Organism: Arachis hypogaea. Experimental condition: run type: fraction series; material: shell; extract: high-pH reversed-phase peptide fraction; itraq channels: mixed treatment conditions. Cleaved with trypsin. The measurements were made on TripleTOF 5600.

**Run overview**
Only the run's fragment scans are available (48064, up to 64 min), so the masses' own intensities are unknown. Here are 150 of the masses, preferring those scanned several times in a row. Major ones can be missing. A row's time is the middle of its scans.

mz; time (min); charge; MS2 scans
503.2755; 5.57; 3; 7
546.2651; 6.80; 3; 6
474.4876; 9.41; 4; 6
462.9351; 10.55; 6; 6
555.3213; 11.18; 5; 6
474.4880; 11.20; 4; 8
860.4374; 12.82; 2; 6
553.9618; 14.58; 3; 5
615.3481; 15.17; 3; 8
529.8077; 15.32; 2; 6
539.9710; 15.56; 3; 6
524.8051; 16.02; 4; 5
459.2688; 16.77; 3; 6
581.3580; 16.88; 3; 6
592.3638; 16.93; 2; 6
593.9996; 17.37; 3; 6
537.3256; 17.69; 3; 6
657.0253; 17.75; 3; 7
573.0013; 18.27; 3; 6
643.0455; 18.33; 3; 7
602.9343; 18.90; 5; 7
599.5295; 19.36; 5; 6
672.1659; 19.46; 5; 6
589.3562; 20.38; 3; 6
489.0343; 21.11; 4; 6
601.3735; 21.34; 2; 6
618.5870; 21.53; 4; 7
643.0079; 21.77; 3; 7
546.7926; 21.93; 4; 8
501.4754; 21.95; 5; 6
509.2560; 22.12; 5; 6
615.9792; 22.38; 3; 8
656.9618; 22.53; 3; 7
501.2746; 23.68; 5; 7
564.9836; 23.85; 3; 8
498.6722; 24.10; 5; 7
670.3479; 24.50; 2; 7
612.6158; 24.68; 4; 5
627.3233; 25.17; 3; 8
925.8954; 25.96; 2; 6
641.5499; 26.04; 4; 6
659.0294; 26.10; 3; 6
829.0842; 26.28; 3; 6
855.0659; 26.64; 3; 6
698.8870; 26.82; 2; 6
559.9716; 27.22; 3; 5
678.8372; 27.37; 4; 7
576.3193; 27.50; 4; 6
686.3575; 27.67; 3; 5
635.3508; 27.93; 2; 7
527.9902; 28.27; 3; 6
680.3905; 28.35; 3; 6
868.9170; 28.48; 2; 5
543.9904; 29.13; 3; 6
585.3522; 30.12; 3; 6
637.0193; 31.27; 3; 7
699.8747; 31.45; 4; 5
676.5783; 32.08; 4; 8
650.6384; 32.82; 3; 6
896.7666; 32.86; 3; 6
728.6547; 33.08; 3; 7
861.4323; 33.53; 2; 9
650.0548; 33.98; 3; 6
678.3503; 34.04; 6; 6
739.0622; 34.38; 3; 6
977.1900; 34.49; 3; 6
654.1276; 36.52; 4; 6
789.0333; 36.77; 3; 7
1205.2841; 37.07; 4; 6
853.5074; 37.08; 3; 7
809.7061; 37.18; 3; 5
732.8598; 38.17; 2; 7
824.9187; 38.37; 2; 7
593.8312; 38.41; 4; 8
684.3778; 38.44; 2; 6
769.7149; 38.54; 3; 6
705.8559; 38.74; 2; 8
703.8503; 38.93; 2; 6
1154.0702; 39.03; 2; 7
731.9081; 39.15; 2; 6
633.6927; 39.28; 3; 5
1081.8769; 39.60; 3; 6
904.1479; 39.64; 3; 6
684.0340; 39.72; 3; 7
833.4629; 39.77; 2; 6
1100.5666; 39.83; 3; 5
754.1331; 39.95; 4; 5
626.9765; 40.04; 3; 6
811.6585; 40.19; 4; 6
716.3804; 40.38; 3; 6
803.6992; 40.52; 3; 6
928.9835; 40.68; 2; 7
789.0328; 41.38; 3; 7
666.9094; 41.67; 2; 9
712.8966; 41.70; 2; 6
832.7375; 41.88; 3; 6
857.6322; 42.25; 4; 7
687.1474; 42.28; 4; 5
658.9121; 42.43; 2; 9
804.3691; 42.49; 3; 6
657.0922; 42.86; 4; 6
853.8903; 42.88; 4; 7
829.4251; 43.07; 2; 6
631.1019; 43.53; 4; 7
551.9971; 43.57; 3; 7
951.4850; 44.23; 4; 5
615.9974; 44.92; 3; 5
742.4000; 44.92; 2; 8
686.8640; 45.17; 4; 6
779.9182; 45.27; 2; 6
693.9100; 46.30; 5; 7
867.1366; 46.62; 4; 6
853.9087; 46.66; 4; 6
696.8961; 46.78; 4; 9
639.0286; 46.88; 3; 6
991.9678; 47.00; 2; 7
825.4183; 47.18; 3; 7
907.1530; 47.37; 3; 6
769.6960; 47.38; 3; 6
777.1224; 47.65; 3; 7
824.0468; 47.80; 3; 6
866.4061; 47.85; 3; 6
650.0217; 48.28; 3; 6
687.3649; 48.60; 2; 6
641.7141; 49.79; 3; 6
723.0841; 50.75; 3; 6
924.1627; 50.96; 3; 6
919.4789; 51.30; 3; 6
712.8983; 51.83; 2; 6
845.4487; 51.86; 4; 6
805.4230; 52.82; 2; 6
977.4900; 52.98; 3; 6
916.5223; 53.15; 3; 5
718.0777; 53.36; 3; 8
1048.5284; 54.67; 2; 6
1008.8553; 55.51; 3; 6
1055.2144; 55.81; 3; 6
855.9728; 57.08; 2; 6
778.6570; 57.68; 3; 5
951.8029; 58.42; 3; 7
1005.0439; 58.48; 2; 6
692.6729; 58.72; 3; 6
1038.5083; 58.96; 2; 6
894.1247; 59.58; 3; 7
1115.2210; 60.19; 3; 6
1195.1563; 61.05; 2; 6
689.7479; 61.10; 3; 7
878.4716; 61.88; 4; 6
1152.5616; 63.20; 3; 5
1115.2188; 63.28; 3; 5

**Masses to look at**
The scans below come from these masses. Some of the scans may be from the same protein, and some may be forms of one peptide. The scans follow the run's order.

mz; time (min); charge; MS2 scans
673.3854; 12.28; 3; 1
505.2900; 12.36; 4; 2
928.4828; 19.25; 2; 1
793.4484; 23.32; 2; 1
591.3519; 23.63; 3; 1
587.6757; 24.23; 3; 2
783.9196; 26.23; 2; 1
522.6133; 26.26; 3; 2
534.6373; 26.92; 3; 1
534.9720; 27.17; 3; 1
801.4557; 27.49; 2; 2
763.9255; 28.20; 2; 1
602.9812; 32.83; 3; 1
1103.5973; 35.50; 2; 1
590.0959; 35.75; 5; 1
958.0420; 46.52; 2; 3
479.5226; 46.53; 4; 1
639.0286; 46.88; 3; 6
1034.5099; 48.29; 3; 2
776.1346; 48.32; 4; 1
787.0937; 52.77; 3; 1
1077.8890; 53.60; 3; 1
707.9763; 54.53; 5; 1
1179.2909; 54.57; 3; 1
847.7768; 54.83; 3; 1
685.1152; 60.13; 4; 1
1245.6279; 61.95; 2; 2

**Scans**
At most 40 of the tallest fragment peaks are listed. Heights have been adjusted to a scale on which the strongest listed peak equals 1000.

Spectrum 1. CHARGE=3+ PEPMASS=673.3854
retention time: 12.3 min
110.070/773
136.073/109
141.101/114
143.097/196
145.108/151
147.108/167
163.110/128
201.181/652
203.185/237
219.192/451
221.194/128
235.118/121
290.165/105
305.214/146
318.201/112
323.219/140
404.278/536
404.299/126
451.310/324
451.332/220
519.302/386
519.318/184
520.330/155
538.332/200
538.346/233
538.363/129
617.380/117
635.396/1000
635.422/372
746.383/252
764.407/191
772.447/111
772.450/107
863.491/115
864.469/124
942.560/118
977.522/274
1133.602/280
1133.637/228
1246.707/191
Best hit: (itraq8)-VN(deam)GSTVNVGIHPSK(itraq8)
Confidence in the match: 0.99
Source protein: Putative L24 ribosomal protein (Ahy_Scaffold1g107000, B4UWB3)
Peak assignments: 451.310 y1+, 538.346 y2+, 635.396 y3+, 318.201 y3++, 772.450 y4+, 942.560 y6+, 404.278 b1+, 519.302 b2+, 764.407 b5+, 863.491 b6+, 977.522 b7+, 1133.602 b9+, 1246.707 b10+, 520.330 y2-H2O+, 617.380 y3-H2O+, 746.383 b5-H2O+, 235.118 int. HP, 110.070 H immonium

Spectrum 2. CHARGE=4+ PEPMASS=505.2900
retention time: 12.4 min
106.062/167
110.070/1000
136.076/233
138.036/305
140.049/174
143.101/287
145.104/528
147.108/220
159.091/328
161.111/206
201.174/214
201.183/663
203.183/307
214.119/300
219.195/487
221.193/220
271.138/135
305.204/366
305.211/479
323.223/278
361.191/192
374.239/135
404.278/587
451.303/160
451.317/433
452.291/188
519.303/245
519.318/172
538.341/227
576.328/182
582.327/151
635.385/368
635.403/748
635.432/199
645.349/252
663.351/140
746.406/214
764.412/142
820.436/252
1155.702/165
Same neutral mass as scan 1, at another charge and at about the same time. Recurring here: scan 1's b1+, b2+, b5+, y1+, y2+ and y3+.
Best hit: (itraq8)-VN(deam)GSTVNVGIHPSK(itraq8)
Confidence in the match: 0.99
Source protein: Putative L24 ribosomal protein (Ahy_Scaffold1g107000, B4UWB3)
Peak assignments: 451.317 y1+, 538.341 y2+, 635.403 y3+, 404.278 b1+, 519.303 b2+, 576.328 b3+, 663.351 b4+, 764.412 b5+, 645.349 b4-H2O+, 746.406 b5-H2O+, 271.138 int. NVG, 110.070 H immonium, 305.211 whole tag

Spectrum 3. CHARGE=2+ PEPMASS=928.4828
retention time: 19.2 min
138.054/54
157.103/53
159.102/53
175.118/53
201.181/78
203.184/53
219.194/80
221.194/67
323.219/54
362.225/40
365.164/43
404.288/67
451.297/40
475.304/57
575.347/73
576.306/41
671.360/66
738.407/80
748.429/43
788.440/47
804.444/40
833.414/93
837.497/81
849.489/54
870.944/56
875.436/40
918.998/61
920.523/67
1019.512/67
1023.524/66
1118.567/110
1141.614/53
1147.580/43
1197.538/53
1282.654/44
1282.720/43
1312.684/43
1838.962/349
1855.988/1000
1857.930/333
Best hit: (itraq8)-GNVYVADTQNMAIR
Confidence in the match: 0.90
Source protein: NHL repeat-containing protein (Ahy_B08g092268, A0A444Y3R8)
Peak assignments: 175.118 y1+, 833.414 y7+, 1019.512 y9+, 1118.567 y10+, 575.347 b3+, 738.407 b4+, 1023.524 b7+

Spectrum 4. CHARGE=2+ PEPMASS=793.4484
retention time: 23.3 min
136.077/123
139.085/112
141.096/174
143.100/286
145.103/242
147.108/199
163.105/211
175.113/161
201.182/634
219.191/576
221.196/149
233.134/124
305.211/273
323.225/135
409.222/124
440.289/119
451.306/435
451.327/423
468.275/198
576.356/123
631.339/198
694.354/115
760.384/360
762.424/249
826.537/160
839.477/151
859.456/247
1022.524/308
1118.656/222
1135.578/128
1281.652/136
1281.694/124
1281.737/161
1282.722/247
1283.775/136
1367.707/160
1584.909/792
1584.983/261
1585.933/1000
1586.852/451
Best hit: (itraq8)-YYEVYIK(itraq8)
Confidence in the match: 0.90
Source protein: DNA replication licensing factor MCM7 (Ahy_A06g027112, A0A445CMT0)
Peak assignments: 451.327 y1+, 826.537 y4+, 1118.656 y6+, 468.275 b1+, 631.339 b2+, 760.384 b3+, 859.456 b4+, 1022.524 b5+, 1135.578 b6+, 440.289 a1+, 136.077 Y immonium

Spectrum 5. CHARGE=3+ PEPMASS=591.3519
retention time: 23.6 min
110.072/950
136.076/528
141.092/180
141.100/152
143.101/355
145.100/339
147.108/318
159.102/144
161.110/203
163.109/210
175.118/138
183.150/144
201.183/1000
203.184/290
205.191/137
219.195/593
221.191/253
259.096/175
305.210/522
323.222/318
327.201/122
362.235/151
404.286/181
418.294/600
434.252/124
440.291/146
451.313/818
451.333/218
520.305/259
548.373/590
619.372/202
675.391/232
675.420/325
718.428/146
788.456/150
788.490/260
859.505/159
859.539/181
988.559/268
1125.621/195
Best hit: (itraq8)-IQELAEHVPK(itraq8)
Confidence in the match: 0.99
Source protein: DNA replication licensing factor MCM7 (Ahy_A06g027112, A0A445CMT0)
Peak assignments: 451.313 y1+, 548.373 y2+, 418.294 b1+, 675.391 b3+, 788.490 b4+, 859.505 b5+, 988.559 b6+, 1125.621 b7+, 110.072 H immonium, 305.210 whole tag

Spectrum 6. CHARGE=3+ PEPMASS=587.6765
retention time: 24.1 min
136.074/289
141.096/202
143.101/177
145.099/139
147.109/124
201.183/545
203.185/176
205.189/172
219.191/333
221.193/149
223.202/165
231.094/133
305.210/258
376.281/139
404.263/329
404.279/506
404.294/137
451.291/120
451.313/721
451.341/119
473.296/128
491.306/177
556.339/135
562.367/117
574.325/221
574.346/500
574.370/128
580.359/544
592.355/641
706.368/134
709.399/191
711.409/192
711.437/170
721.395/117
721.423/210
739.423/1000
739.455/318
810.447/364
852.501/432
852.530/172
Best hit: (itraq8)-VSTFIVTEEK(itraq8)
Confidence in the match: 0.99
Source protein: Plasma membrane-associated cation-binding protein (Ahy_B04g070361, A0A444ZGE9)
Peak assignments: 451.313 y1+, 580.359 y2+, 709.399 y3+, 810.447 y4+, 404.279 b1+, 491.306 b2+, 592.355 b3+, 739.423 b4+, 852.501 b5+, 473.296 b2-H2O+, 574.346 b3-H2O+, 721.423 b4-H2O+, 376.281 a1+, 231.094 int. TE, 305.210 whole tag

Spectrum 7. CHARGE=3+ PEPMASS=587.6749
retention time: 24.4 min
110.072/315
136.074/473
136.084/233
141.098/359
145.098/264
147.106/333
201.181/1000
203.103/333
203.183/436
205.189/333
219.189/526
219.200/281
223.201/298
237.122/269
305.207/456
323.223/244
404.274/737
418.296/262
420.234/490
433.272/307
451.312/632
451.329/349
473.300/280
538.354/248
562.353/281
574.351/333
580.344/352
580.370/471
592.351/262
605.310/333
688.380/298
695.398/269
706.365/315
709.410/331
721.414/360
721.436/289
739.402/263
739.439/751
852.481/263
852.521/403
The same precursor as scan 6 and at about the same time. Shared peaks include scan 6's b1+, b3+, b4+, b5+, y1+, y2+ and y3+.
Best hit: (itraq8)-VSTFIVTEEK(itraq8)
Confidence in the match: 0.99
Source protein: Plasma membrane-associated cation-binding protein (Ahy_B04g070361, A0A444ZGE9)
Peak assignments: 451.312 y1+, 580.370 y2+, 709.410 y3+, 404.274 b1+, 592.351 b3+, 739.439 b4+, 852.521 b5+, 562.353 y2-H2O+, 473.300 b2-H2O+, 574.351 b3-H2O+, 721.414 b4-H2O+

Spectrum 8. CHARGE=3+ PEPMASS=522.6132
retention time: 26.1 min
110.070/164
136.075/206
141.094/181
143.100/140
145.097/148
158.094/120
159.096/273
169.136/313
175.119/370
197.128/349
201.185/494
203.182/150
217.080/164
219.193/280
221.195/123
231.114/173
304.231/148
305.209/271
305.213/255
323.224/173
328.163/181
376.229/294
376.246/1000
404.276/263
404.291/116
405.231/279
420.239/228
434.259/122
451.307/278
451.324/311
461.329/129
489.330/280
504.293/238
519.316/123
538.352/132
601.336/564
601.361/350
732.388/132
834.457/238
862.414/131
Best hit: (itraq8)-ALETDMPVMVR
Confidence in the match: 0.99
Source protein: Aminotransferase class I/classII large domain-containing protein (Ahy_B09g094760, A0A444XCE4)
Peak assignments: 175.119 y1+, 405.231 y3+, 504.293 y4+, 732.388 y6+, 376.246 b1+, 489.330 b2+, 834.457 b5+, 158.094 y1-NH3+, 305.213 whole tag

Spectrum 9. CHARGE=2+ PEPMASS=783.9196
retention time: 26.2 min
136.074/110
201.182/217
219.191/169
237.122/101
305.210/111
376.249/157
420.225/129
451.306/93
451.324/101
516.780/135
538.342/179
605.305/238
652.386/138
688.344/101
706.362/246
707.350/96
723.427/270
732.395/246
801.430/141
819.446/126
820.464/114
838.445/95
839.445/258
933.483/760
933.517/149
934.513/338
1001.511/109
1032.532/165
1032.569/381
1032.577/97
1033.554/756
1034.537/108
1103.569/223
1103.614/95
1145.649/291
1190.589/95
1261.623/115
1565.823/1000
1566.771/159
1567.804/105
Best hit: (itraq8)-ALETDMPVMVR with an M+1 precursor
Confidence in the match: 0.40
Source protein: Aminotransferase class I/classII large domain-containing protein (Ahy_B09g094760, A0A444XCE4), if the peptide is right
Peak assignments: 732.395 y6+, 1190.589 y10+, 376.249 b1+, 1565.823 p+, 305.210 whole tag

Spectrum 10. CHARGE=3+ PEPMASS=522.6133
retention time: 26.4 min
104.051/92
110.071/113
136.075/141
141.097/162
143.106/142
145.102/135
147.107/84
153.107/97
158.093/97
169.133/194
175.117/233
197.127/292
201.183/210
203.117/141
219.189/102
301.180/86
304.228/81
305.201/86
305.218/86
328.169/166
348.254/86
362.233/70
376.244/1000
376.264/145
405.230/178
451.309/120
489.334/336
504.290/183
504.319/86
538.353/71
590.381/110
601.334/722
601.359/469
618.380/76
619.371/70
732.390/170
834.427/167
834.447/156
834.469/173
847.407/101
Same precursor as scan 8 and at about the same time. Shared peaks include that scan's b1+, b2+, b5+, y1+, y3+, y4+ and y6+.
Best hit: (itraq8)-ALETDMPVMVR
Confidence in the match: 0.99
Source protein: Aminotransferase class I/classII large domain-containing protein (Ahy_B09g094760, A0A444XCE4)
Peak assignments: 175.117 y1+, 405.230 y3+, 203.117 y3++, 504.290 y4+, 601.359 y5+, 301.180 y5++, 732.390 y6+, 847.407 y7+, 376.244 b1+, 489.334 b2+, 618.380 b3+, 834.447 b5+, 158.093 y1-NH3+, 348.254 a1+, 590.381 a3+, 169.133 int. PV-CO, 197.127 int. PV, 328.169 int. MPV, 104.051 M immonium

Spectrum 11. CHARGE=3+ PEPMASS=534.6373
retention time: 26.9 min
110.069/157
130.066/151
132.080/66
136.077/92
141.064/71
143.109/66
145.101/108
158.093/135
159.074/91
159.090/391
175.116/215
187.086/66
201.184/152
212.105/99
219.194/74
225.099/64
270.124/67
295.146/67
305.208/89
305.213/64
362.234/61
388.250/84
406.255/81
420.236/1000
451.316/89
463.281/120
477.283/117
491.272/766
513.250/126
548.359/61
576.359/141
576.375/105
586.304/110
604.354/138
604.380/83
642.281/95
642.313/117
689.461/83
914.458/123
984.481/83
Best hit: (itraq8)-TAVLAAANPAWGR
Confidence in the match: 0.90
Source protein: DNA replication licensing factor MCM7 (Ahy_A06g027112, A0A445CMT0)
Peak assignments: 175.116 y1+, 586.304 y5+, 406.255 b1+, 576.359 b3+, 158.093 y1-NH3+, 548.359 a3+, 159.090 W immonium, 305.208 whole tag

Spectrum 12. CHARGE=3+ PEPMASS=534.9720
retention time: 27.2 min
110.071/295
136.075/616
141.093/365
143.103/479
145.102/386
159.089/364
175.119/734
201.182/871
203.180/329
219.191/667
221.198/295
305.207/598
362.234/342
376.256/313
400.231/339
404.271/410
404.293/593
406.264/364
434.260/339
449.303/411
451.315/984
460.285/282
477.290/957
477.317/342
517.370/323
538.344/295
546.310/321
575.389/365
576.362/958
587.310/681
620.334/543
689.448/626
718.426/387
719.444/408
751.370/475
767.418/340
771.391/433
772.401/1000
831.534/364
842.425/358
Best hit: (itraq8)-TAVLAAANPAWGR with an M+1 precursor
Confidence in the match: 0.99
Source protein: DNA replication licensing factor MCM7 (Ahy_A06g027112, A0A445CMT0)
Peak assignments: 175.119 y1+, 771.391 y7+, 842.425 y8+, 406.264 b1+, 477.290 b2+, 576.362 b3+, 689.448 b4+, 831.534 b6+, 449.303 a2+, 159.089 W immonium, 772.401 y7+ isotope

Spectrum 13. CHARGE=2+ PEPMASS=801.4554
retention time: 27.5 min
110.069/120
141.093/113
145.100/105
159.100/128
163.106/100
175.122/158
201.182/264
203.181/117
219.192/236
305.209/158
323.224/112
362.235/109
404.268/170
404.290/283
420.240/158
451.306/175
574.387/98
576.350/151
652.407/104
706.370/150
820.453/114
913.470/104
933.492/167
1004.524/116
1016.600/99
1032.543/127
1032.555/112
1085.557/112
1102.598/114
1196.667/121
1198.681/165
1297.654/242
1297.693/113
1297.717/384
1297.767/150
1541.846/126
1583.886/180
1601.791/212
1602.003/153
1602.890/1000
Best hit: (itraq8)-TAVLAAANPAWGR
Confidence in the match: 0.90
Source protein: DNA replication licensing factor MCM7 (Ahy_A06g027112, A0A445CMT0)
Peak assignments: 175.122 y1+, 913.470 y9+, 1196.667 y12+, 1016.600 b8+

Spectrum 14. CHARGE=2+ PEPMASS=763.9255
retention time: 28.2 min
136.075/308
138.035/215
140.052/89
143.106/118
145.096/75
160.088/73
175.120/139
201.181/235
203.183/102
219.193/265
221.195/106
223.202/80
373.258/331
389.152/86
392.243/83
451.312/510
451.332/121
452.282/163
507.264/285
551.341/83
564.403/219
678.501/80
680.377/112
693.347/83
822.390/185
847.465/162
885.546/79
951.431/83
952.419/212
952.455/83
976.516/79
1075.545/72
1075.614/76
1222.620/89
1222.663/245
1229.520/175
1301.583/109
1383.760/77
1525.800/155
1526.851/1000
Best hit: (itraq8)-FVEPVYN(deam)VVR
Confidence in the match: 0.95
Source protein: Peptidase A1 domain-containing protein (Ahy_A08g038528, A0A445BTN3)
Peak assignments: 175.120 y1+, 373.258 y3+, 847.465 y7+, 976.516 y8+, 452.282 b1+, 551.341 b2+, 1526.851 p+, 136.075 Y immonium

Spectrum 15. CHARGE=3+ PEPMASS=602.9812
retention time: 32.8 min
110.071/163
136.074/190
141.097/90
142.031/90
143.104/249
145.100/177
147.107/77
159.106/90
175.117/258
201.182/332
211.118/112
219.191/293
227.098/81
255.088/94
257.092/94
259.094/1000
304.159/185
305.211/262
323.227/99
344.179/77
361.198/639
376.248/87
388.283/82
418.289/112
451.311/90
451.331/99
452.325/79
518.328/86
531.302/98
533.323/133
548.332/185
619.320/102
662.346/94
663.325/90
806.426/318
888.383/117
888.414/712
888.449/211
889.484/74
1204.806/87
Best hit: no peptide assigned

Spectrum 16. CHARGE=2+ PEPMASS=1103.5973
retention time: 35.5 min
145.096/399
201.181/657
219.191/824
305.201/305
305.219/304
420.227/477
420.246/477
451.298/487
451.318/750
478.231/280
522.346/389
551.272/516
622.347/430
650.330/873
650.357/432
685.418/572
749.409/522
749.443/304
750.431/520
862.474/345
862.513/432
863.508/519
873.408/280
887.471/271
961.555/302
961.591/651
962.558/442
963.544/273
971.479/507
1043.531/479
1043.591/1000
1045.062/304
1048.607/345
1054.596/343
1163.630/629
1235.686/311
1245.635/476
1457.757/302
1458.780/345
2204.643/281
Best hit: (itraq8)-DMVVLVSDGVSDYAK(itraq8)
Confidence in the match: 0.99
Source protein: Hexosyltransferase (Ahy_B06g081249, A0A444YKI3)
Peak assignments: 451.318 y1+, 522.346 y2+, 685.418 y3+, 887.471 y5+, 1245.635 y9+, 1457.757 y11+, 420.246 b1+, 551.272 b2+, 650.357 b3+, 749.409 b4+, 862.513 b5+, 961.555 b6+, 1048.607 b7+, 1163.630 b8+, 622.347 a3+

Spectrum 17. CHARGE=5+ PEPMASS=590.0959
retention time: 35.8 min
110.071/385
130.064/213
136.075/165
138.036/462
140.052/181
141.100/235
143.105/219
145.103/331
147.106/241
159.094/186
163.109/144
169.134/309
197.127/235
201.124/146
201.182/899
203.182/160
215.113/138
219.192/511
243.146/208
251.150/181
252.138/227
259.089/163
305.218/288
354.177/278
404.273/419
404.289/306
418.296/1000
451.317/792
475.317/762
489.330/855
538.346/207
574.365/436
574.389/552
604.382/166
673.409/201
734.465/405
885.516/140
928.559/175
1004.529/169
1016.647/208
Best hit: no reliable match

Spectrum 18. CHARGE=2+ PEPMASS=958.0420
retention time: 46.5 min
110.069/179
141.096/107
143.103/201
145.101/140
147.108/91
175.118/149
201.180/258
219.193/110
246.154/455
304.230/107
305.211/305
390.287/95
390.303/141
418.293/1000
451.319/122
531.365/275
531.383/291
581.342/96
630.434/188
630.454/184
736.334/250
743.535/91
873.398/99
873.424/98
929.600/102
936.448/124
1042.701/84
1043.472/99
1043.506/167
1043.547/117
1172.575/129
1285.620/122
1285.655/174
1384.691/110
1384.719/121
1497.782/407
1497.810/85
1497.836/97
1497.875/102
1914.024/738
Best hit: (itraq8)-ILVIEGLHPMFDAR
Confidence in the match: 0.99
Source protein: Phosphoribulokinase (Ahy_Scaffold1g107368, A0A444WVJ5)
Peak assignments: 175.118 y1+, 246.154 y2+, 736.334 y6+, 873.398 y7+, 1043.506 y9+, 1285.620 y11+, 1384.691 y12+, 1497.782 y13+, 418.293 b1+, 531.383 b2+, 630.454 b3+, 743.535 b4+, 929.600 b6+, 1042.701 b7+, 390.303 a1+, 110.069 H immonium, 305.211 whole tag

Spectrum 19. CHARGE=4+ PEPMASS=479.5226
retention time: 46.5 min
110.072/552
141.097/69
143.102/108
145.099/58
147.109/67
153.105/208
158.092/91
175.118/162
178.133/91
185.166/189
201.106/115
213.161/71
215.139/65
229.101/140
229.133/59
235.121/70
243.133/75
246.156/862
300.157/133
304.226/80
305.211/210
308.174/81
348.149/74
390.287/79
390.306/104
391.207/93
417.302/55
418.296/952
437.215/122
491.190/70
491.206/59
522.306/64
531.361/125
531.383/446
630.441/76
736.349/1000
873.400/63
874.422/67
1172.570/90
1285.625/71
The same neutral mass as scan 18, at another charge and at about the same time. Shared peaks include that scan's b1+, b2+, b3+, y1+, y2+, y6+, y7+ and y11+.
Best hit: (itraq8)-ILVIEGLHPMFDAR
Confidence in the match: 0.99
Source protein: Phosphoribulokinase (Ahy_Scaffold1g107368, A0A444WVJ5)
Peak assignments: 175.118 y1+, 246.156 y2+, 736.349 y6+, 873.400 y7+, 1172.570 y10+, 1285.625 y11+, 418.296 b1+, 531.383 b2+, 630.441 b3+, 158.092 y1-NH3+, 229.133 y2-NH3+, 390.306 a1+, 185.166 int. LV-CO, 201.106 int. PM-CO, 213.161 int. LV, 215.139 int. IE-CO, 229.101 int. PM, 235.121 int. HP, 243.133 int. IE, 300.157 int. IEG, 308.174 int. GLH, 437.215 int. EGLH, 110.072 H immonium, 305.211 whole tag

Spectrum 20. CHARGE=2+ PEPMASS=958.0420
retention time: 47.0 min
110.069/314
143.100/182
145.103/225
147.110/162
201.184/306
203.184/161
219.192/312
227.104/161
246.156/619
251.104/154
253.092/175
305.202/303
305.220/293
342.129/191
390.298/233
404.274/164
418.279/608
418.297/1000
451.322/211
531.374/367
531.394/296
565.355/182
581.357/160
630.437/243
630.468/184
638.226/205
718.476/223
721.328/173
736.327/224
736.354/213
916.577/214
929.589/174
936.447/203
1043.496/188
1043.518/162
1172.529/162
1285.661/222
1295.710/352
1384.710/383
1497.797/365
The same precursor as scan 18 and at about the same time. The peaks in common include that scan's b1+, b2+, b6+, y2+, y9+, y12+ and y13+.
Best hit: (itraq8)-ILVIEGLHPMFDAR
Confidence in the match: 0.99
Source protein: Phosphoribulokinase (Ahy_Scaffold1g107368, A0A444WVJ5)
Peak assignments: 246.156 y2+, 736.354 y6+, 1043.518 y9+, 1172.529 y10+, 1285.661 y11+, 1384.710 y12+, 1497.797 y13+, 418.297 b1+, 531.374 b2+, 929.589 b6+, 581.357 b8-H2O++, 390.298 a1+, 110.069 H immonium

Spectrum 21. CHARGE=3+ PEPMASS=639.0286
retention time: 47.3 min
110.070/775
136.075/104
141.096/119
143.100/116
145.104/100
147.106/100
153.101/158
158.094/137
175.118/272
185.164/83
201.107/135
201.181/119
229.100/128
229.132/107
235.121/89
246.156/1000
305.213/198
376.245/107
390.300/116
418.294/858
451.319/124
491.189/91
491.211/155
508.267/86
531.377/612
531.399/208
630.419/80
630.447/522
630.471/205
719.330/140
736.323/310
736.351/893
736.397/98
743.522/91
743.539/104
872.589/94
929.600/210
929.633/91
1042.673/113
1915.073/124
Same neutral mass as scan 19, at another charge. The peaks in common include scan 19's b1+, b2+, b3+, y1+, y2+ and y6+.
Best hit: (itraq8)-ILVIEGLHPMFDAR
Confidence in the match: 0.99
Source protein: Phosphoribulokinase (Ahy_Scaffold1g107368, A0A444WVJ5)
Peak assignments: 175.118 y1+, 246.156 y2+, 736.351 y6+, 418.294 b1+, 531.377 b2+, 630.447 b3+, 743.539 b4+, 872.589 b5+, 929.600 b6+, 1042.673 b7+, 158.094 y1-NH3+, 229.132 y2-NH3+, 719.330 y6-NH3+, 390.300 a1+, 1915.073 p+, 201.107 int. PM-CO, 229.100 int. PM, 235.121 int. HP, 110.070 H immonium, 305.213 whole tag

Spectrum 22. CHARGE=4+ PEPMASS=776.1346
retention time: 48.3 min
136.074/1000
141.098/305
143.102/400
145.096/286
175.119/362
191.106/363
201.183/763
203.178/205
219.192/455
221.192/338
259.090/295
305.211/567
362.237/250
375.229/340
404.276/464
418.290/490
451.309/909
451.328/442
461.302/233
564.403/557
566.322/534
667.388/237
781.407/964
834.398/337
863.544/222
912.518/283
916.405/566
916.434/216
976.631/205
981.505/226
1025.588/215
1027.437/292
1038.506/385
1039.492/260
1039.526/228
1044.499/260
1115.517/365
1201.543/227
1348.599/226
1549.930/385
Best hit: (itraq8)-GFGSQPGSSFSSSVISGLAQGSGEYFTR
Confidence in the match: 0.60
Source protein: Peptidase A1 domain-containing protein (Ahy_A08g041108, A0A445C1N1), if the peptide is right
Peak assignments: 175.119 y1+, 916.405 y8+, 1115.517 y10+, 362.237 b1+, 566.322 b3+, 781.407 b5+, 1027.437 y9-NH3+, 136.074 Y immonium, 305.211 whole tag

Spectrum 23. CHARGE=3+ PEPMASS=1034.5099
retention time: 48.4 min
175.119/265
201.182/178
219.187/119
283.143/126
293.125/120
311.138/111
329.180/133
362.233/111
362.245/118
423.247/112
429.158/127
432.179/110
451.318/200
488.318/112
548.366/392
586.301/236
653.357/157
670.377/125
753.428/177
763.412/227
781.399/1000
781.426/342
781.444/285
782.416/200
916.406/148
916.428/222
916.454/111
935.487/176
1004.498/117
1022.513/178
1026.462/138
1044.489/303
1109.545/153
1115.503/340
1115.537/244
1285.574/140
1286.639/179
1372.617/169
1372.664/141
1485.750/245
Best hit: (itraq8)-GFGSQPGSSFSSSVISGLAQGSGEYFTR
Confidence in the match: 0.90
Source protein: Peptidase A1 domain-containing protein (Ahy_A08g041108, A0A445C1N1)
Peak assignments: 175.119 y1+, 586.301 y4+, 916.406 y8+, 1044.489 y9+, 1115.503 y10+, 1372.664 y13+, 1485.750 y14+, 362.233 b1+, 653.357 b4+, 781.426 b5+, 935.487 b7+, 1022.513 b8+, 1109.545 b9+, 1026.462 y9-H2O+, 763.412 b5-H2O+, 1004.498 b8-H2O+, 283.143 int. YF-CO, 311.138 int. YF, 329.180 int. SGLA

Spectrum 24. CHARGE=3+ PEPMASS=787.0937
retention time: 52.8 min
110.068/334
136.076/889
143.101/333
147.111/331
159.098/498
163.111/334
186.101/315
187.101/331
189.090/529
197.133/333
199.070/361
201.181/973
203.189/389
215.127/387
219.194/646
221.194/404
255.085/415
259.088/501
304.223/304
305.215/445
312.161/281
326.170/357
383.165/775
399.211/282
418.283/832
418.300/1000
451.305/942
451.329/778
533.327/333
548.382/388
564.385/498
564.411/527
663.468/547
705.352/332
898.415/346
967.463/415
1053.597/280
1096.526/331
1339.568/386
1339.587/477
Best hit: (itraq8)-LN(deam)GDFDENEILMVLK(itraq8)
Confidence in the match: 0.99
Source protein: non-specific serine/threonine protein kinase (Ahy_B04g072694, A0A444ZNK8)
Peak assignments: 451.329 y1+, 564.411 y2+, 663.468 y3+, 418.300 b1+, 533.327 b2+, 967.463 b6+, 1096.526 b7+, 1339.587 b9+, 305.215 whole tag

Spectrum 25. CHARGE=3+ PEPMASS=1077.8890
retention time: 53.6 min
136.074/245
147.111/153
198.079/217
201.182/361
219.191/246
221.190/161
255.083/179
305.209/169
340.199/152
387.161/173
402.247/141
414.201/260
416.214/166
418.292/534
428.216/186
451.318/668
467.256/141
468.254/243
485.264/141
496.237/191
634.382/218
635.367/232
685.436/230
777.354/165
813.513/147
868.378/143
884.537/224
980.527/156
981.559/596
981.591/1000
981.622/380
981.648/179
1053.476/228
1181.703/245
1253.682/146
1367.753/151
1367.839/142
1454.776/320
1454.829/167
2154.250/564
Best hit: LANDVVPGYSFGC(cam)VNAISGESIPAQGLLGLGR
Confidence in the match: 0.90
Source protein: Peptidase A1 domain-containing protein (Ahy_A08g038528, A0A445BTN3)
Peak assignments: 402.247 y4+, 685.436 y7+, 884.537 y9+, 981.591 y10+, 1181.703 y12+, 1367.753 y14+, 1454.776 y15+, 414.201 b4+, 496.237 b5-NH3+, 428.216 int. NDVV, 136.074 Y immonium

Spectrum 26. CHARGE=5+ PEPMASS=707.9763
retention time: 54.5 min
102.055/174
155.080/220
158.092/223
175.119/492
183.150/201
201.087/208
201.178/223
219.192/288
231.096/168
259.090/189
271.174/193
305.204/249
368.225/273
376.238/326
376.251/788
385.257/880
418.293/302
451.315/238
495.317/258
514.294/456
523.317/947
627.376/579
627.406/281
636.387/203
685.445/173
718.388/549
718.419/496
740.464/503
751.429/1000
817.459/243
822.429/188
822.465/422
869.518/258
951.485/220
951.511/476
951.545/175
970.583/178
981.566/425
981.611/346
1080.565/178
Best hit: (itraq8)-LANDVVPGYSFGC(cam)VNAISGESIPAQGLLGLGR
Confidence in the match: 0.60
Source protein: Peptidase A1 domain-containing protein (Ahy_A08g038528, A0A445BTN3), if the peptide is right
Peak assignments: 175.119 y1+, 685.445 y7+, 981.566 y10+, 418.293 b1+, 718.388 b4+, 817.459 b5+, 158.092 y1-NH3+, 102.055 E immonium

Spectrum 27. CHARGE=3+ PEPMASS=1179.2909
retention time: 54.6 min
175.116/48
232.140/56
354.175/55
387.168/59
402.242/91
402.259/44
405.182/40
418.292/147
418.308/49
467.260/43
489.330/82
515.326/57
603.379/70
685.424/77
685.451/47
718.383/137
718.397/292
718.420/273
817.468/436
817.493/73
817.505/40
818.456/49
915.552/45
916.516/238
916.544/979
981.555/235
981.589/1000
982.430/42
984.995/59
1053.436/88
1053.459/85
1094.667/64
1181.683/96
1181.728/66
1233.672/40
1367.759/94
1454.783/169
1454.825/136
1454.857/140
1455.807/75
Against scan 25, this peptide measures about 304.21 Da heavier. Shared peaks include scan 25's y4+, y7+, y10+, y12+, y14+ and y15+. Moved by the same mass: scan 25's b4+ to 718.397.
Best hit: (itraq8)-LANDVVPGYSFGC(cam)VNAISGESIPAQGLLGLGR
Confidence in the match: 0.99
Source protein: Peptidase A1 domain-containing protein (Ahy_A08g038528, A0A445BTN3)
Peak assignments: 175.116 y1+, 232.140 y2+, 402.242 y4+, 515.326 y5+, 685.424 y7+, 981.589 y10+, 1094.667 y11+, 1181.683 y12+, 1367.759 y14+, 1454.783 y15+, 418.292 b1+, 489.330 b2+, 603.379 b3+, 718.397 b4+, 817.468 b5+, 916.544 b6+, 1233.672 b9+, 354.175 int. PAQG, 467.260 int. PAQGL

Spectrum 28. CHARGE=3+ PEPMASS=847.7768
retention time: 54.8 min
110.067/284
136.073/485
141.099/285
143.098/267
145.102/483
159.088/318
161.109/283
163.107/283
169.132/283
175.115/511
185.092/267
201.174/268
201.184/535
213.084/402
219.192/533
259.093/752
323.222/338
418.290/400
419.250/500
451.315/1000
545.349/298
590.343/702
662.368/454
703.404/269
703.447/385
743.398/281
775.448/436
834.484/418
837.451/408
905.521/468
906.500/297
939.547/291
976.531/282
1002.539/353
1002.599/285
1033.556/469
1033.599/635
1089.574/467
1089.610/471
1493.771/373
Best hit: (itraq8)-LGDLMAATNNFSAENVLISTR
Confidence in the match: 0.90
Source protein: Protein kinase domain-containing protein (Ahy_A10g047765, A0A445B3K4)
Peak assignments: 175.115 y1+, 1002.539 y9+, 1089.574 y10+, 418.290 b1+, 590.343 b3+, 834.484 b5+, 905.521 b6+, 976.531 b7+

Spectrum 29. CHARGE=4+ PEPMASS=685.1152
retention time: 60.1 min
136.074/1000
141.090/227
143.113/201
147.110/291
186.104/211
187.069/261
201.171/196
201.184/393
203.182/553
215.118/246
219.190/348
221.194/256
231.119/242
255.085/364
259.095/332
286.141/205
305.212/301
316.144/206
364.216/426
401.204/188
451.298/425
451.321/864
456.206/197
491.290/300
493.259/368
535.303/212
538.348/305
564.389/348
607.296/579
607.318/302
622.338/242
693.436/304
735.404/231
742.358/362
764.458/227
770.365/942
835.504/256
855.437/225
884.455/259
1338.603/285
Best hit: not identified

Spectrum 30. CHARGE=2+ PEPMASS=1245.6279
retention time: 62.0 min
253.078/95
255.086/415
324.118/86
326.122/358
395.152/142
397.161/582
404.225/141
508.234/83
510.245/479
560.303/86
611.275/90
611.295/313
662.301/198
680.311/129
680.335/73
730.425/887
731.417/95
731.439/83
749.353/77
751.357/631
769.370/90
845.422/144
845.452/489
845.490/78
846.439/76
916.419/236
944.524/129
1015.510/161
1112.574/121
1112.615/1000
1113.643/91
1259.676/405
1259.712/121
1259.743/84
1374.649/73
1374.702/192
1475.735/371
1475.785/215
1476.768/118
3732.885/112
Best hit: no peptide assigned

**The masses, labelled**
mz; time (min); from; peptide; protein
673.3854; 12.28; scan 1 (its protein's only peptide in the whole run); (itraq8)-VN(deam)GSTVNVGIHPSK(itraq8); Putative L24 ribosomal protein (B4UWB3) (rests on one peptide)
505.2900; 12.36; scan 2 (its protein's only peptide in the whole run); (itraq8)-VN(deam)GSTVNVGIHPSK(itraq8); Putative L24 ribosomal protein (B4UWB3) (rests on one peptide)
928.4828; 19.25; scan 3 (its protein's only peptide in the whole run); (itraq8)-GNVYVADTQNMAIR; NHL repeat-containing protein (A0A444Y3R8) (rests on one peptide)
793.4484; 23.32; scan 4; (itraq8)-YYEVYIK(itraq8); DNA replication licensing factor MCM7 (A0A445CMT0)
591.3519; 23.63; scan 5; (itraq8)-IQELAEHVPK(itraq8); DNA replication licensing factor MCM7 (A0A445CMT0)
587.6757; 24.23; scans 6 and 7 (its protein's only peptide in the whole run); (itraq8)-VSTFIVTEEK(itraq8); Plasma membrane-associated cation-binding protein (A0A444ZGE9) (rests on one peptide)
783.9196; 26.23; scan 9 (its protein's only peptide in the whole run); (itraq8)-ALETDMPVMVR with an M+1 precursor (only a guess); Aminotransferase class I/classII large domain-containing protein (A0A444XCE4), if the peptide is right (rests on one peptide)
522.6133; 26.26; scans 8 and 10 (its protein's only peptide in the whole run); (itraq8)-ALETDMPVMVR; Aminotransferase class I/classII large domain-containing protein (A0A444XCE4) (rests on one peptide)
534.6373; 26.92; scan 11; (itraq8)-TAVLAAANPAWGR; DNA replication licensing factor MCM7 (A0A445CMT0)
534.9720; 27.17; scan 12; (itraq8)-TAVLAAANPAWGR with an M+1 precursor; DNA replication licensing factor MCM7 (A0A445CMT0)
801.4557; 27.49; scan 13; (itraq8)-TAVLAAANPAWGR; DNA replication licensing factor MCM7 (A0A445CMT0)
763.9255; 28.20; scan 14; (itraq8)-FVEPVYN(deam)VVR; Peptidase A1 domain-containing protein (A0A445BTN3)
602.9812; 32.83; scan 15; unassigned; -
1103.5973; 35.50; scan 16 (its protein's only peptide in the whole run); (itraq8)-DMVVLVSDGVSDYAK(itraq8); Hexosyltransferase (A0A444YKI3) (rests on one peptide)
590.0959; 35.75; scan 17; unassigned; -
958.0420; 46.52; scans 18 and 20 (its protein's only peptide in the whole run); (itraq8)-ILVIEGLHPMFDAR; Phosphoribulokinase (A0A444WVJ5) (rests on one peptide)
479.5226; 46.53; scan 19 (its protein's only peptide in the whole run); (itraq8)-ILVIEGLHPMFDAR; Phosphoribulokinase (A0A444WVJ5) (rests on one peptide)
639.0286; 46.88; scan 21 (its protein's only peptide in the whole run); (itraq8)-ILVIEGLHPMFDAR; Phosphoribulokinase (A0A444WVJ5) (rests on one peptide)
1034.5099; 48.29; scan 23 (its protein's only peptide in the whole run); (itraq8)-GFGSQPGSSFSSSVISGLAQGSGEYFTR; Peptidase A1 domain-containing protein (A0A445C1N1) (rests on one peptide)
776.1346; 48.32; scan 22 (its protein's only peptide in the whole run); (itraq8)-GFGSQPGSSFSSSVISGLAQGSGEYFTR (uncertain); Peptidase A1 domain-containing protein (A0A445C1N1), if the peptide is right (rests on one peptide)
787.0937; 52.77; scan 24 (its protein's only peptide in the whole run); (itraq8)-LN(deam)GDFDENEILMVLK(itraq8); non-specific serine/threonine protein kinase (A0A444ZNK8) (rests on one peptide)
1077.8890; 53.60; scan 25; LANDVVPGYSFGC(cam)VNAISGESIPAQGLLGLGR; Peptidase A1 domain-containing protein (A0A445BTN3)
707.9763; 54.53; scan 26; (itraq8)-LANDVVPGYSFGC(cam)VNAISGESIPAQGLLGLGR (uncertain); Peptidase A1 domain-containing protein (A0A445BTN3), if the peptide is right
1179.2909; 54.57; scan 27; (itraq8)-LANDVVPGYSFGC(cam)VNAISGESIPAQGLLGLGR; Peptidase A1 domain-containing protein (A0A445BTN3)
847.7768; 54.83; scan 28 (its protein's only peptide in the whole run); (itraq8)-LGDLMAATNNFSAENVLISTR; Protein kinase domain-containing protein (A0A445B3K4) (rests on one peptide)
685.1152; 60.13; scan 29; unassigned; -
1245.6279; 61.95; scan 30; unassigned; -

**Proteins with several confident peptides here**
- Scans 4, 5, 11, 12 and 13: 3 peptides of DNA replication licensing factor MCM7 (Ahy_A06g027112, A0A445CMT0). These scans cover residues 722-728, 826-835 and 1072-1084 of its 1312 residues.
- Scans 14, 25 and 27: 2 peptides of Peptidase A1 domain-containing protein (Ahy_A08g038528, A0A445BTN3). These scans cover residues 225-256 and 357-366 of its 469 residues. Scan 26 may belong here too.